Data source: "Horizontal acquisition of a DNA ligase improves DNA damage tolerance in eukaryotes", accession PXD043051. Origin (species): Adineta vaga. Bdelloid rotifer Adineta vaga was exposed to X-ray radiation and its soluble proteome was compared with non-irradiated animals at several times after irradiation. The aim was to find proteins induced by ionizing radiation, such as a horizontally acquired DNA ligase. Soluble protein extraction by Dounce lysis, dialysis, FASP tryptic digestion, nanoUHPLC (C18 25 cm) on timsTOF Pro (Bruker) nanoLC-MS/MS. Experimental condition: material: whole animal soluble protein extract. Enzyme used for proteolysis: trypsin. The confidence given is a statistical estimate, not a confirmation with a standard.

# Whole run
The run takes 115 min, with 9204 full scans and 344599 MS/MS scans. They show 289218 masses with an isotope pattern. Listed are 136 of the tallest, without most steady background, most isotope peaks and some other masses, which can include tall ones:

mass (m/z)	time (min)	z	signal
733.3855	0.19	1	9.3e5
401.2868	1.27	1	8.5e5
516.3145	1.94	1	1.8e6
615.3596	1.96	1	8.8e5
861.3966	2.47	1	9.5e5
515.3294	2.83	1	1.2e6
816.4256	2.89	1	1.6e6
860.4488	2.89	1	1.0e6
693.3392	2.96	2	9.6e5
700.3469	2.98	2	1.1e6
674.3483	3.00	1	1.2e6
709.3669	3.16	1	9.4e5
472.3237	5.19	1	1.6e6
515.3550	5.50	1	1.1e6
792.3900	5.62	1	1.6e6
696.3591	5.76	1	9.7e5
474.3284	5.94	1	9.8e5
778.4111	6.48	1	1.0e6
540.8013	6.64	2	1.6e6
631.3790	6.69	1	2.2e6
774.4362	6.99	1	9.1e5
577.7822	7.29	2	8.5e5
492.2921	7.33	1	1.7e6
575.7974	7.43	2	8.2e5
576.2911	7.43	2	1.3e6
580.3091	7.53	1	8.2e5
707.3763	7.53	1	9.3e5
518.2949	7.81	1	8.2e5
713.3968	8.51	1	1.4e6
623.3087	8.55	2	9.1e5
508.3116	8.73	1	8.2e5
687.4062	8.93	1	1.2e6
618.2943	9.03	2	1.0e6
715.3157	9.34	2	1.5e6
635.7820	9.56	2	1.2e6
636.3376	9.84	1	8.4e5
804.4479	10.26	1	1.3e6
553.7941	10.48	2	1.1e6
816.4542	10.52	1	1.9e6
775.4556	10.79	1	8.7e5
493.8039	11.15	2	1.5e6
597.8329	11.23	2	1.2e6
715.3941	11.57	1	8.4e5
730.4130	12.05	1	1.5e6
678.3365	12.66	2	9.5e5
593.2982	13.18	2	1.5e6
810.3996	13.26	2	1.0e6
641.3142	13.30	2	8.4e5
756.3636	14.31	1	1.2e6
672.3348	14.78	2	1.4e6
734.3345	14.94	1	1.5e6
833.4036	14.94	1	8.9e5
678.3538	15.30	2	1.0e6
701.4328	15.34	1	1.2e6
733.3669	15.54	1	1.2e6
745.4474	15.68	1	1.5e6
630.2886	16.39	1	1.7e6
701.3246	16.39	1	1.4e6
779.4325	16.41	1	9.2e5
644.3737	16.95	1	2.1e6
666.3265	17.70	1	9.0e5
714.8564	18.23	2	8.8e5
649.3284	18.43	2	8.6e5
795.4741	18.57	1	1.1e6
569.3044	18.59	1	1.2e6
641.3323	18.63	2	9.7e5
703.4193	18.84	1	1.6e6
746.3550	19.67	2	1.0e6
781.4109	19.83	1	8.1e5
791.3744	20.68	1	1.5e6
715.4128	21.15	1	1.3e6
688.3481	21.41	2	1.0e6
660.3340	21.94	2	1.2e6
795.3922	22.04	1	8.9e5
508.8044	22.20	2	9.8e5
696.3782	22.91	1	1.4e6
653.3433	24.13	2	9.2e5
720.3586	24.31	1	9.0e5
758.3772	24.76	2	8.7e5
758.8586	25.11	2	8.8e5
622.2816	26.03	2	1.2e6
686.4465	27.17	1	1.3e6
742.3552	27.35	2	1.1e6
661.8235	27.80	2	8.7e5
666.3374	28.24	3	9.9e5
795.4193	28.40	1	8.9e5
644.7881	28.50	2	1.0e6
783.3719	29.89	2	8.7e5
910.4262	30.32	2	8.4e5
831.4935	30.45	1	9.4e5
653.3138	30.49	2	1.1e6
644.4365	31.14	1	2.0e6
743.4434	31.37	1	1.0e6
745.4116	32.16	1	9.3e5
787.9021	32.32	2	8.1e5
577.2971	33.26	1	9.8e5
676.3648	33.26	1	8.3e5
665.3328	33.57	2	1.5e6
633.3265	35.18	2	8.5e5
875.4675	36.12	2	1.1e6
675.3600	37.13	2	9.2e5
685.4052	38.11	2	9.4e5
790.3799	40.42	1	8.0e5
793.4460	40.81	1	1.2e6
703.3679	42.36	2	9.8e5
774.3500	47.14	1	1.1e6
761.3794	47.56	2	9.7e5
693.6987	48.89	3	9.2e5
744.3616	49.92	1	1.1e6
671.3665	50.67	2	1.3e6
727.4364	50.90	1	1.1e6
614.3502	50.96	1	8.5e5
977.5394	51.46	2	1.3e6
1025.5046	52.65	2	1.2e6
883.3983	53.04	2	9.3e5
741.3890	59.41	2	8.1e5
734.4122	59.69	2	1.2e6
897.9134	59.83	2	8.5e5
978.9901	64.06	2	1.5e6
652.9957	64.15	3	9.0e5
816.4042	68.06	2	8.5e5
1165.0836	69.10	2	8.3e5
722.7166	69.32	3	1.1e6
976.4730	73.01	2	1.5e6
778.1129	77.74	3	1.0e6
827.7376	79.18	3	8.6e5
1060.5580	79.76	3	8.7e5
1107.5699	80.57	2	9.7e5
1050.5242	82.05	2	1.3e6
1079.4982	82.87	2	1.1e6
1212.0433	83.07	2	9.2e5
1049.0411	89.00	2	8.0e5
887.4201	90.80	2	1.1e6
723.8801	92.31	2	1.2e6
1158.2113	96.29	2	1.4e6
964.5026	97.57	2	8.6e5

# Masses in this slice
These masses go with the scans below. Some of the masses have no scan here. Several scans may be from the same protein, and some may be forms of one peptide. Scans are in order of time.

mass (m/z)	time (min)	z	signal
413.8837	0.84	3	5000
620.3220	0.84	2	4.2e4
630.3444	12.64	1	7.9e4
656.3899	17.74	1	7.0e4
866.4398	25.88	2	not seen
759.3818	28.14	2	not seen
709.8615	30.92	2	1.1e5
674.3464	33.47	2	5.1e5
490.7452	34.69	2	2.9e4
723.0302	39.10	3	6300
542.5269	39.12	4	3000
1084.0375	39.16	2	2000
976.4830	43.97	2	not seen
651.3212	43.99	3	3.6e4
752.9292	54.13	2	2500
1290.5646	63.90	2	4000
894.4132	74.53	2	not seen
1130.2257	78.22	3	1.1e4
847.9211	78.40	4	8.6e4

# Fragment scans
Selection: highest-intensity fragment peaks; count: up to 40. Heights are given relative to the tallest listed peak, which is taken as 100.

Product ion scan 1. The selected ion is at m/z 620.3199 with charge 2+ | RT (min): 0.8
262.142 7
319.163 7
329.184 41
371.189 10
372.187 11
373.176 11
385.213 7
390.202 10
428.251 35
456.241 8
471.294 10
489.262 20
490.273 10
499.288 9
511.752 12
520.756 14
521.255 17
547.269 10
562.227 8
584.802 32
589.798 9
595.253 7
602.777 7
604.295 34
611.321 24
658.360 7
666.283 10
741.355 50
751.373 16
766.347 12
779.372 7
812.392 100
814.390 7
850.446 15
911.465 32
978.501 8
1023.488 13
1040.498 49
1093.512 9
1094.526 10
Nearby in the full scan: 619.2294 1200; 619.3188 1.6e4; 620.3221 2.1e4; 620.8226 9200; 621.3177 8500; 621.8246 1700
Fragment ions: {"262.142": "y2 +DK", "604.295": "y5 +NVE", "741.355": "y6 +H", "812.392": "y7 +A", "911.465": "y8 +V", "1040.498": "y9 +E", "520.756": "y9++", "584.802": "y10++ +K", "329.184": "b3 +AKE", "428.251": "b4 +V", "499.288": "b5 +A", "978.501": "b9", "547.269": "b10++ +D", "373.176": "y3-H2O", "511.752": "y9-H2O++", "471.294": "a5", "611.321": "prec-H2O++", "521.255": "y9++ isotope"}
Candidate: AKEVAHNVEDK [0.99]
Source protein: Uncharacterized protein (QVE165_LOCUS37591, A0A815LPR4, Adineta steineri)

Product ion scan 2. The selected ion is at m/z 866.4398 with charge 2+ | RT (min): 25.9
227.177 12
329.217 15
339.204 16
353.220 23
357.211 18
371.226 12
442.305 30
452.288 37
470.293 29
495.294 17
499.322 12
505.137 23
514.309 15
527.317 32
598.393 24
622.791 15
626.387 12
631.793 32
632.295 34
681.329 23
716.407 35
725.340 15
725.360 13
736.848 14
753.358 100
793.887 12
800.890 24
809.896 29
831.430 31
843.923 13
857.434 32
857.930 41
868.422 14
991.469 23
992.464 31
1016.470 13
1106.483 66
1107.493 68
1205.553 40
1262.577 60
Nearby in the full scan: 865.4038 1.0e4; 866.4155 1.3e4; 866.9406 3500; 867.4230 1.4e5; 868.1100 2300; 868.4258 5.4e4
Fragment ions: {"716.407": "y6", "831.430": "y7 +D", "991.469": "y8 +C(+57.02)", "1106.483": "y9 +D", "1205.553": "y10 +V", "1262.577": "y11 +G", "631.793": "y11++", "681.329": "y12++ +V", "753.358": "y14++ +GS", "809.896": "y15++ +L", "227.177": "b2 +IL", "371.226": "b4 +GS", "470.293": "b5 +V", "527.317": "b6 +G", "626.387": "b7 +V", "1016.470": "b10 +DC(+57.02)D", "622.791": "y11-H2O++", "800.890": "y15-H2O++", "353.220": "b4-H2O", "452.288": "b5-H2O", "442.305": "a5", "499.322": "a6", "598.393": "a7", "857.434": "prec-H2O++", "857.930": "prec-NH3++", "357.211": "internal-LGSV", "505.137": "internal-DC(+57.02)DN", "632.295": "y11++ isotope", "1107.493": "y9 isotope"}
Candidate: ILGSVGVDC(+57.02)DNAK(+57.02)AQK [0.65]
Source protein: Large ribosomal subunit protein P2 (XAT740_LOCUS54990, A0A816EUD2, Adineta ricciae), if the peptide is right

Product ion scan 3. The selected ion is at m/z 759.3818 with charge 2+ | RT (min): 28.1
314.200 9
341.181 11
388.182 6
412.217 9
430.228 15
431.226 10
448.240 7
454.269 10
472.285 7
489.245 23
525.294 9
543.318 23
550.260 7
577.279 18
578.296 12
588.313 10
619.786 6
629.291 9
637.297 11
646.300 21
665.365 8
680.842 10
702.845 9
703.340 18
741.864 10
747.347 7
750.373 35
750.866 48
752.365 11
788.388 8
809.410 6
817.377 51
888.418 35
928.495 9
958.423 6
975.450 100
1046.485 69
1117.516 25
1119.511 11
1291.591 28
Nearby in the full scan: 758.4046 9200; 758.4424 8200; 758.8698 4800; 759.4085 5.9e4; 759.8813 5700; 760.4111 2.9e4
Fragment ions: {"489.245": "y4", "588.313": "y5 +V", "703.340": "y6 +D", "817.377": "y7 +N", "888.418": "y8 +A", "975.450": "y9 +S", "1046.485": "y10 +A", "1117.516": "y11 +A", "1291.591": "y13 +SS", "646.300": "y13++", "702.845": "y14++ +L", "472.285": "b5", "543.318": "b6 +A", "958.423": "y9-NH3", "550.260": "y11-H2O++", "637.297": "y13-H2O++", "454.269": "b5-H2O", "525.294": "b6-H2O", "750.373": "prec-H2O++", "750.866": "prec-NH3++"}
Candidate: LLSSAASANDVNEAR [0.99]
Source protein: PPM-type phosphatase domain-containing protein (EDS130_LOCUS27454, A0A814ZDM0, Adineta ricciae)

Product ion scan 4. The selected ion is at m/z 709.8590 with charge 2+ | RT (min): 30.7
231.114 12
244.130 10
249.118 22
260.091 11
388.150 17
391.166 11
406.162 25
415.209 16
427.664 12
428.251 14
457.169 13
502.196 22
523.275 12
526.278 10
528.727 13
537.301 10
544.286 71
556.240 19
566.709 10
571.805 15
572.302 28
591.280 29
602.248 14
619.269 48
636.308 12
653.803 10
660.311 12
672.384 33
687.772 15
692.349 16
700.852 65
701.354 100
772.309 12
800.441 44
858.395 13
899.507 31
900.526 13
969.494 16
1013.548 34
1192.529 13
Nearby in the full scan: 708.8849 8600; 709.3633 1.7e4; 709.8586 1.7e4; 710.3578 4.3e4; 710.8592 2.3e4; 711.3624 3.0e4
Fragment ions: {"544.286": "y4", "672.384": "y5 +K", "800.441": "y6 +Q", "899.507": "y7 +V", "1013.548": "y8 +N", "571.805": "y9++ +E", "406.162": "b3 +EFE", "619.269": "b5 +NV", "244.130": "y2-NH3", "526.278": "y4-H2O", "388.150": "b3-H2O", "502.196": "b4-H2O", "602.248": "b5-NH3", "858.395": "b7-NH3", "591.280": "a5", "700.852": "prec-H2O++", "701.354": "prec-NH3++"}
Candidate: EFENVQKPWNK [0.99]
Source protein: F-BAR domain-containing protein (BJG266_LOCUS36356, A0A815YYL4, Adineta steineri)

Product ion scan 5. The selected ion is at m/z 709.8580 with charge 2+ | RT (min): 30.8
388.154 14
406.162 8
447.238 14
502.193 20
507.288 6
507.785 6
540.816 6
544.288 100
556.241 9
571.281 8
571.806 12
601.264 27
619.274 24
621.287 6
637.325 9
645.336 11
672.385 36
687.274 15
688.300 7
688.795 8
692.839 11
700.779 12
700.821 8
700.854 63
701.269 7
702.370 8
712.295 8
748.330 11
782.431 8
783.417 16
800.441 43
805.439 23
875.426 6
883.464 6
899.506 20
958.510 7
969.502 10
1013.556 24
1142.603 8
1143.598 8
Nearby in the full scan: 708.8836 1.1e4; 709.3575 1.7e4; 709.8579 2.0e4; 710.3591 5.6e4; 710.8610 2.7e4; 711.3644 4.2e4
The same precursor as scan 4 and at about the same time. Recurring here: scan 4's b3, b5, y4, y5, y6, y7, y8 and y9++.
Fragment ions: {"447.238": "y3 +WNK", "544.288": "y4 +P", "672.385": "y5 +K", "800.441": "y6 +Q", "899.506": "y7 +V", "1013.556": "y8 +N", "507.288": "y8++", "1142.603": "y9 +E", "571.806": "y9++", "645.336": "y10++ +F", "406.162": "b3 +EFE", "619.274": "b5 +NV", "875.426": "b7 +QK", "783.417": "y6-NH3", "388.154": "b3-H2O", "502.193": "b4-H2O", "601.264": "b5-H2O", "700.854": "prec-H2O++", "507.785": "y8++ isotope", "1143.598": "y9 isotope"}
Candidate: EFENVQKPWNK [0.99]
Source protein: F-BAR domain-containing protein (BJG266_LOCUS36356, A0A815YYL4, Adineta steineri)

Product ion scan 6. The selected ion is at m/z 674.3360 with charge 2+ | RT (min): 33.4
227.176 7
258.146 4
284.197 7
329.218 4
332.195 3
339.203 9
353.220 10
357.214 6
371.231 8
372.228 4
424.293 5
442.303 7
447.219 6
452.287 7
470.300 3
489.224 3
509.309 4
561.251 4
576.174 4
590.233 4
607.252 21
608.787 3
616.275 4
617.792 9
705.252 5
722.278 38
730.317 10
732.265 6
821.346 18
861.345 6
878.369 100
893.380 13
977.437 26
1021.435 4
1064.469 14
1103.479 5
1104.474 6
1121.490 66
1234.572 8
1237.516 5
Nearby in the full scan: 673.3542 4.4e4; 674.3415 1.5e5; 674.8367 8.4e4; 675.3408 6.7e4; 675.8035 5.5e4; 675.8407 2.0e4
Fragment ions: {"332.195": "y3 +NAK", "447.219": "y4 +D", "607.252": "y5 +C(+57.02)", "722.278": "y6 +D", "821.346": "y7 +V", "878.369": "y8 +G", "977.437": "y9 +V", "489.224": "y9++", "1064.469": "y10 +S", "1121.490": "y11 +G", "561.251": "y11++", "1234.572": "y12 +L", "617.792": "y12++", "227.176": "b2 +IL", "284.197": "b3 +G", "371.231": "b4 +S", "470.300": "b5 +V", "705.252": "y6-NH3", "861.345": "y8-NH3", "1103.479": "y11-H2O", "1104.474": "y11-NH3", "608.787": "y12-H2O++", "353.220": "b4-H2O", "452.287": "b5-H2O", "509.309": "b6-H2O", "442.303": "a5", "258.146": "internal-LGS", "357.214": "internal-LGSV"}
Candidate: ILGSVGVDC(+57.02)DNAK [0.99]
Source protein: Large ribosomal subunit protein P2 (XAT740_LOCUS54990, A0A816EUD2, Adineta ricciae)

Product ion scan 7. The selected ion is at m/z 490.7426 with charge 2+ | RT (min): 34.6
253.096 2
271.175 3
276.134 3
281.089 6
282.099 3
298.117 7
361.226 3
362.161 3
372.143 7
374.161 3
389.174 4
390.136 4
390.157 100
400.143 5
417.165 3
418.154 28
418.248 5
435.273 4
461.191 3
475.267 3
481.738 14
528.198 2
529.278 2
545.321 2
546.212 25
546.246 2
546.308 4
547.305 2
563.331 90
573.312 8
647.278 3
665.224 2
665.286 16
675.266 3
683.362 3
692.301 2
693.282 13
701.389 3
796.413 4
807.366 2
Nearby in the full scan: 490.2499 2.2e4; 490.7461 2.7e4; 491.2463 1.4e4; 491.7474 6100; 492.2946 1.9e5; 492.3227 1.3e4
Fragment ions: none made
Candidate: unidentified

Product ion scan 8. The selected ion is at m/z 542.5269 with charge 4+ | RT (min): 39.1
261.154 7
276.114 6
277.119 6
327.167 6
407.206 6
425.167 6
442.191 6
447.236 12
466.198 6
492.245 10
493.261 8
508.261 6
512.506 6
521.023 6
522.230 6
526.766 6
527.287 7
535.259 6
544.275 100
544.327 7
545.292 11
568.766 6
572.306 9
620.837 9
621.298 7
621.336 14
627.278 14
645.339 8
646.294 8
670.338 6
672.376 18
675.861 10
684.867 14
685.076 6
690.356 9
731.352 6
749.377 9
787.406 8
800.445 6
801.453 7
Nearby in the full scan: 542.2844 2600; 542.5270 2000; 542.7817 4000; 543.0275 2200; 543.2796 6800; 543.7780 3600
Against scan 5, this peptide measures about 748.38 Da heavier. Recurring here: that scan's y3, y5, y6 and y10++.
Fragment ions: {"261.154": "y2 +NK", "447.236": "y3 +W", "672.376": "y5 +KP", "800.445": "y6 +Q", "645.339": "y10++", "492.245": "b4", "621.298": "b5 +E", "749.377": "b6 +K", "327.167": "b3-H2O", "568.766": "b9-H2O++"}
Candidate: SKEFEKEFENVQKPWNK [0.99]
Source protein: F-BAR domain-containing protein (BJG266_LOCUS36356, A0A815YYL4, Adineta steineri)

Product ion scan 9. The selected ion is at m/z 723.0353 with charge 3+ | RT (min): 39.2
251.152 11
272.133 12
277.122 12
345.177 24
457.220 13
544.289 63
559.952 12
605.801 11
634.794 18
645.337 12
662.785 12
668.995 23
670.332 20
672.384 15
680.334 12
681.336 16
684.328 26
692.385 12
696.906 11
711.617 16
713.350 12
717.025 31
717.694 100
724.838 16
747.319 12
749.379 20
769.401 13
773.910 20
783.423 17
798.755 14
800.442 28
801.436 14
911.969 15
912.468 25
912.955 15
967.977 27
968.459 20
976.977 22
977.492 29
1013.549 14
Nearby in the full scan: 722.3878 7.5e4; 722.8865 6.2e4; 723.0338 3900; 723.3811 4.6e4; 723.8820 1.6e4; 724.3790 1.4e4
Same neutral mass as scan 8, in a different charge state and at about the same time. Recurring here: that scan's b6, y5, y6 and y10++.
Fragment ions: {"544.289": "y4", "672.384": "y5 +K", "800.442": "y6 +Q", "1013.549": "y8 +NV", "645.337": "y10++ +FE", "773.910": "y12++ +KE", "911.969": "y14++ +FE", "345.177": "b3 +SKE", "749.379": "b6 +FEK", "634.794": "b10++", "684.328": "b11++ +V", "783.423": "y6-NH3", "967.977": "y15-NH3++", "717.025": "prec-H2O+++", "912.468": "y14++ isotope"}
Candidate: SKEFEKEFENVQKPWNK [0.99]
Source protein: F-BAR domain-containing protein (BJG266_LOCUS36356, A0A815YYL4, Adineta steineri)

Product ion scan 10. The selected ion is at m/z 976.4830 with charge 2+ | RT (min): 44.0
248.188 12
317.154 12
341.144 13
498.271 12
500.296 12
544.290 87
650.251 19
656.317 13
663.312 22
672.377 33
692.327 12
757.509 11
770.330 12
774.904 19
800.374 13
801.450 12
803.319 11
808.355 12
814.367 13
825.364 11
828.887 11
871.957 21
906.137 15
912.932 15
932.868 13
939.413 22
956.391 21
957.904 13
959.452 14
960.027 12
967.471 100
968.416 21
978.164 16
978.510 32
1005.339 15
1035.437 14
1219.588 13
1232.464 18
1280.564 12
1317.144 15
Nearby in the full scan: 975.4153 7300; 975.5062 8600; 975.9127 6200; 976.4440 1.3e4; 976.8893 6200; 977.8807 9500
Compared with scan 4, the neutral mass is about 533.25 Da heavier. The peaks in common include that scan's y4 and y5. Shifted by that mass: scan 4's b3 to 939.413 (b7 here).
Fragment ions: {"544.290": "y4", "672.377": "y5 +K", "939.413": "b7", "1280.564": "b10 +NVQ", "1035.437": "b8-H2O", "967.471": "prec-H2O++"}
Candidate: EFEKEFENVQKPWNK [0.60]
Source protein: F-BAR domain-containing protein (BJG266_LOCUS36356, A0A815YYL4, Adineta steineri), if the peptide is right

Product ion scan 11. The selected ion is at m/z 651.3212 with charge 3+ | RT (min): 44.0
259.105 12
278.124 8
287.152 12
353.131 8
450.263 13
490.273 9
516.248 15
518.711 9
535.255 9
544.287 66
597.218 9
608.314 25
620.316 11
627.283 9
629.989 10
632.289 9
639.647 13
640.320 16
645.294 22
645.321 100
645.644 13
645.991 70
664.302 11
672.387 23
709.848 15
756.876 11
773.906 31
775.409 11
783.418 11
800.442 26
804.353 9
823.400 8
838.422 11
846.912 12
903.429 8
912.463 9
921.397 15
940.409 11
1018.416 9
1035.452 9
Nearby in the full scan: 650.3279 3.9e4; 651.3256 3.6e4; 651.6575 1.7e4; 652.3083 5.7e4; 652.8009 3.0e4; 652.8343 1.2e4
Against scan 9, the neutral mass is about 215.14 Da lighter. Recurring here: that scan's y4, y5, y6 and y12++.
Fragment ions: {"544.287": "y4", "672.387": "y5 +K", "800.442": "y6 +Q", "450.263": "y7++ +V", "709.848": "y11++", "773.906": "y12++ +K", "838.422": "y13++ +E", "608.314": "y14+++ +F", "903.429": "b14++", "783.418": "y6-NH3", "259.105": "b2-H2O", "516.248": "b4-H2O", "645.294": "b5-H2O", "921.397": "b7-H2O", "1035.452": "b8-H2O", "518.711": "b8-NH3++", "632.289": "b10-NH3++", "645.321": "prec-H2O+++", "645.644": "prec-NH3+++"}
Candidate: EFEKEFENVQKPWNK [0.99]
Source protein: F-BAR domain-containing protein (BJG266_LOCUS36356, A0A815YYL4, Adineta steineri)

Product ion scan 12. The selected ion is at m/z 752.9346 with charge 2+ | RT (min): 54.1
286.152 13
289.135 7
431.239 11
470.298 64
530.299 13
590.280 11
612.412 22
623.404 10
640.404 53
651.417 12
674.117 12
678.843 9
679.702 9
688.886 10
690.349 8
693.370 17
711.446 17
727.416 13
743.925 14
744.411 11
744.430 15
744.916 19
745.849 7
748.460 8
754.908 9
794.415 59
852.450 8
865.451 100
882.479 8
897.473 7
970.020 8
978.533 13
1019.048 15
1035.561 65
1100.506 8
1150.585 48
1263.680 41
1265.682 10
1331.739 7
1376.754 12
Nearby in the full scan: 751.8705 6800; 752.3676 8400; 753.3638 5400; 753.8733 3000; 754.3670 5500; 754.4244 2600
Fragment ions: {"794.415": "y6", "865.451": "y7 +A", "978.533": "y8 +L", "640.404": "b6", "711.446": "b7 +A", "612.412": "a6", "743.925": "prec-H2O++", "744.411": "prec-NH3++", "744.430": "prec-H2O++ isotope", "744.916": "prec-NH3++ isotope"}
Candidate: SGLIRLAERTFNK [0.55]
Source protein: Uncharacterized protein (EDS130_LOCUS20429, A0A814PQZ3, Adineta ricciae), if the peptide is right

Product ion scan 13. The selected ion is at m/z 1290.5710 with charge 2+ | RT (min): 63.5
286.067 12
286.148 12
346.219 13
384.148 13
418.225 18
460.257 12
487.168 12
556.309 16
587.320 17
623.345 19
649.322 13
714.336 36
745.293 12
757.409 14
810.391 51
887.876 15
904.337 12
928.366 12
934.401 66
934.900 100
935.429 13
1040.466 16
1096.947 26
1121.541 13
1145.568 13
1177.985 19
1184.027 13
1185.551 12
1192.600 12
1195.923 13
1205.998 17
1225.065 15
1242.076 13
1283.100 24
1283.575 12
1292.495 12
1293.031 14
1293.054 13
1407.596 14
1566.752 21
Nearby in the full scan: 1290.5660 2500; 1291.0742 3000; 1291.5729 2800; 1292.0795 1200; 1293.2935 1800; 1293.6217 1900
Fragment ions: none made
Candidate: no confident match

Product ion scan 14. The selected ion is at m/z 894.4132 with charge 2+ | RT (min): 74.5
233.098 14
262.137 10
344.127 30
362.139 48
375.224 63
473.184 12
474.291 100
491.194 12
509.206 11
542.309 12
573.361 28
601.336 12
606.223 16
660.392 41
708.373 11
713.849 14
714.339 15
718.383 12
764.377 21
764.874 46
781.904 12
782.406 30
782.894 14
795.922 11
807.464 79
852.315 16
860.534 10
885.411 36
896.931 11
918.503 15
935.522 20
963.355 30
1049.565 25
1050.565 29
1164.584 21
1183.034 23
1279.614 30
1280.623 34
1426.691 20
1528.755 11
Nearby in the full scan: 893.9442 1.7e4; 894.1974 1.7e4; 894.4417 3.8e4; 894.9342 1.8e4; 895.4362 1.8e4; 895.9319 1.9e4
Fragment ions: {"262.137": "y2 +DK", "375.224": "y3 +L", "474.291": "y4 +V", "573.361": "y5 +V", "660.392": "y6 +S", "807.464": "y7 +F", "935.522": "y8 +Q", "1049.565": "y9 +N", "1164.584": "y10 +D", "1279.614": "y11 +D", "1426.691": "y12 +F", "713.849": "y12++", "764.377": "y13++ +T", "362.139": "b3 +Q(+0.98)MT", "509.206": "b4 +F", "918.503": "y8-NH3", "344.127": "b3-H2O", "491.194": "b4-H2O", "606.223": "b5-H2O", "963.355": "b8-H2O", "233.098": "a2", "885.411": "prec-H2O++", "1050.565": "y9 isotope", "1280.623": "y11 isotope"}
Candidate: Q(+0.98)MTFDDNQFSVVLDK [0.99]
Source protein: Uncharacterized protein (JYZ213_LOCUS11745, A0A814B6I1, Adineta steineri)

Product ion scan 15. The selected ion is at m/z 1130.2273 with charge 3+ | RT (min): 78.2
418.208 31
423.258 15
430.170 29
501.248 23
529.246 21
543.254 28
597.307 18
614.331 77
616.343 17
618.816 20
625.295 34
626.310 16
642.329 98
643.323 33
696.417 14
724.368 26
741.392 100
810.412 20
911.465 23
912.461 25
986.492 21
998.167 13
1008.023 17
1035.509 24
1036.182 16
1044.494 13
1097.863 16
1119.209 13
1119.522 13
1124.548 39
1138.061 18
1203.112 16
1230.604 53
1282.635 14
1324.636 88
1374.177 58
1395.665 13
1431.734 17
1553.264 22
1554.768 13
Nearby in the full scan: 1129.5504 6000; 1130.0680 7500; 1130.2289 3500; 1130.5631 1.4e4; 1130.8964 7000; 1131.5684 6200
Fragment ions: {"618.816": "y11++", "1008.023": "y18++", "1230.604": "y22++", "1324.636": "y24++ +ST", "1374.177": "y25++ +V", "529.246": "b4", "642.329": "b5 +I", "741.392": "b6 +V", "986.492": "b9 +STG", "1395.665": "b25++", "625.295": "b5-NH3", "724.368": "b6-NH3", "810.412": "b7-H2O", "911.465": "b8-H2O", "912.461": "b8-NH3", "501.248": "a4", "614.331": "a5", "1124.548": "prec-NH3+++", "430.170": "internal-WDQ", "543.254": "internal-WDQI"}
Candidate: VWDQIVSTGEQMADIHQTIASNLHDNIQPK [0.90]
Source protein: F-BAR domain-containing protein (BJG266_LOCUS36356, A0A815YYL4, Adineta steineri)

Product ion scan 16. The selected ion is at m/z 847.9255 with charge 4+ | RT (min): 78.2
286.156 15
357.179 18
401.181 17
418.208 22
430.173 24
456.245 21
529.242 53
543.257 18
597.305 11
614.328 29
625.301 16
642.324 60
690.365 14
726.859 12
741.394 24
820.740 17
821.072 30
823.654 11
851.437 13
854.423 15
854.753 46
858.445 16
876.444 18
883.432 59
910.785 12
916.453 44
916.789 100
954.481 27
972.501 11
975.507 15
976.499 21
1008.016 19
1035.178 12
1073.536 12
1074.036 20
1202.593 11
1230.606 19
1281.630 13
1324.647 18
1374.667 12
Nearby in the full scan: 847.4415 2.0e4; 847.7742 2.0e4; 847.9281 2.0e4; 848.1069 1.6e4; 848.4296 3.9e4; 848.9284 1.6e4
Same neutral mass as scan 15, at another charge and at about the same time. Recurring here: scan 15's b4, b5, b6, y18++, y22++ and y24++.
Fragment ions: {"851.437": "y7", "858.445": "y15++", "972.501": "y17++ +DI", "1008.016": "y18++ +A", "1073.536": "y19++ +M", "1230.606": "y22++ +GEQ", "820.740": "y22+++", "854.423": "y23+++ +T", "1324.647": "y24++ +S", "883.432": "y24+++", "916.453": "y25+++ +V", "1035.178": "y28+++ +DQI", "286.156": "b2 +VW", "401.181": "b3 +D", "529.242": "b4 +Q", "642.324": "b5 +I", "741.394": "b6 +V", "625.301": "b5-NH3", "614.328": "a5", "357.179": "internal-DQI", "430.173": "internal-WDQ", "456.245": "internal-DQIV", "543.257": "internal-WDQI", "821.072": "y22+++ isotope", "916.789": "y25+++ isotope", "1074.036": "y19++ isotope"}
Candidate: VWDQIVSTGEQMADIHQTIASNLHDNIQPK [0.90]
Source protein: F-BAR domain-containing protein (BJG266_LOCUS36356, A0A815YYL4, Adineta steineri)

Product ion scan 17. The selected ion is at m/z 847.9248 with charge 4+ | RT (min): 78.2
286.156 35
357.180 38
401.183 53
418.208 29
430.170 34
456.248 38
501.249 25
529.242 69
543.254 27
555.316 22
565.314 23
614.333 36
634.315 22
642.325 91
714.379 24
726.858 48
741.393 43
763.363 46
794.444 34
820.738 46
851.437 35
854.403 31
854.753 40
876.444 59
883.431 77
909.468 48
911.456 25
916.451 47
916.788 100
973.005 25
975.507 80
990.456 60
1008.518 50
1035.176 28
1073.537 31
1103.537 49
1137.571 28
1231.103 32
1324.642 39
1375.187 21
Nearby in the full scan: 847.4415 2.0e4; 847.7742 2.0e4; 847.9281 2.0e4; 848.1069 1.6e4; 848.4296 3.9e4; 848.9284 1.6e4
Same precursor as scan 16 and at about the same time. Shared peaks include that scan's b6, y7, y19++, y22+++, y24++, y24+++, y25+++ and y28+++.
Fragment ions: {"714.379": "y6", "851.437": "y7 +H", "1073.537": "y19++", "1137.571": "y20++ +Q", "820.738": "y22+++ +GE", "1324.642": "y24++ +ST", "883.431": "y24+++", "916.451": "y25+++ +V", "1035.176": "y28+++ +DQI", "286.156": "b2 +VW", "401.183": "b3 +D", "529.242": "b4 +Q", "642.325": "b5 +I", "741.393": "b6 +V", "911.456": "b8-H2O", "1103.537": "b20-H2O++", "501.249": "a4", "614.333": "a5", "357.180": "internal-DQI", "430.170": "internal-WDQ", "456.248": "internal-DQIV", "543.254": "internal-WDQI", "916.788": "y25+++ isotope"}
Candidate: VWDQIVSTGEQMADIHQTIASNLHDNIQPK [0.90]
Source protein: F-BAR domain-containing protein (BJG266_LOCUS36356, A0A815YYL4, Adineta steineri)
Probably mixed in: GPIAIDQVDPQGNFIVIENAGSTGK/3 at m/z 847.44, with y7 634.315, y8 763.363, b8 794.444, y9 876.444, b9 909.468, y10 975.507

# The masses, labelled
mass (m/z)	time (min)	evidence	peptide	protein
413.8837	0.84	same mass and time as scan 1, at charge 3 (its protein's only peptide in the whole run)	AKEVAHNVEDK	Uncharacterized protein (A0A815LPR4) (rests on one peptide)
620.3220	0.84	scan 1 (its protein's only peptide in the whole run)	AKEVAHNVEDK	Uncharacterized protein (A0A815LPR4) (rests on one peptide)
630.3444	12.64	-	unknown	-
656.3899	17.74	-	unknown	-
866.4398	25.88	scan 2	ILGSVGVDC(+57.02)DNAK(+57.02)AQK (uncertain)	Large ribosomal subunit protein P2 (A0A816EUD2), if the peptide is right
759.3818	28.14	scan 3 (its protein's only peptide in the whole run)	LLSSAASANDVNEAR	PPM-type phosphatase domain-containing protein (A0A814ZDM0) (rests on one peptide)
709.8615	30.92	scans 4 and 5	EFENVQKPWNK	F-BAR domain-containing protein (A0A815YYL4)
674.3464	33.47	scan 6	ILGSVGVDC(+57.02)DNAK	Large ribosomal subunit protein P2 (A0A816EUD2)
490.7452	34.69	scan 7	unknown	-
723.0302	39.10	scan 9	SKEFEKEFENVQKPWNK	F-BAR domain-containing protein (A0A815YYL4)
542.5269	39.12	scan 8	SKEFEKEFENVQKPWNK	F-BAR domain-containing protein (A0A815YYL4)
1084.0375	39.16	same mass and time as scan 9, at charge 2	SKEFEKEFENVQKPWNK	F-BAR domain-containing protein (A0A815YYL4)
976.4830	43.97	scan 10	EFEKEFENVQKPWNK (uncertain)	F-BAR domain-containing protein (A0A815YYL4), if the peptide is right
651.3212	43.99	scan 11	EFEKEFENVQKPWNK	F-BAR domain-containing protein (A0A815YYL4)
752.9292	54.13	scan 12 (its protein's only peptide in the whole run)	SGLIRLAERTFNK (uncertain)	Uncharacterized protein (A0A814PQZ3), if the peptide is right (rests on one peptide)
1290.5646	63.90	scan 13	unknown	-
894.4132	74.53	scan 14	Q(+0.98)MTFDDNQFSVVLDK	Uncharacterized protein (A0A814B6I1)
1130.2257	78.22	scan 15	VWDQIVSTGEQMADIHQTIASNLHDNIQPK	F-BAR domain-containing protein (A0A815YYL4)
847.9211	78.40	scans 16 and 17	VWDQIVSTGEQMADIHQTIASNLHDNIQPK	F-BAR domain-containing protein (A0A815YYL4)

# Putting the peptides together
- Scans 4, 5, 8, 9, 11, 15, 16 and 17: 4 peptides of F-BAR domain-containing protein (BJG266_LOCUS36356, A0A815YYL4, Adineta steineri). These scans cover residues 82-111 and 130-146 of its 307 residues. Scan 10 may belong here too.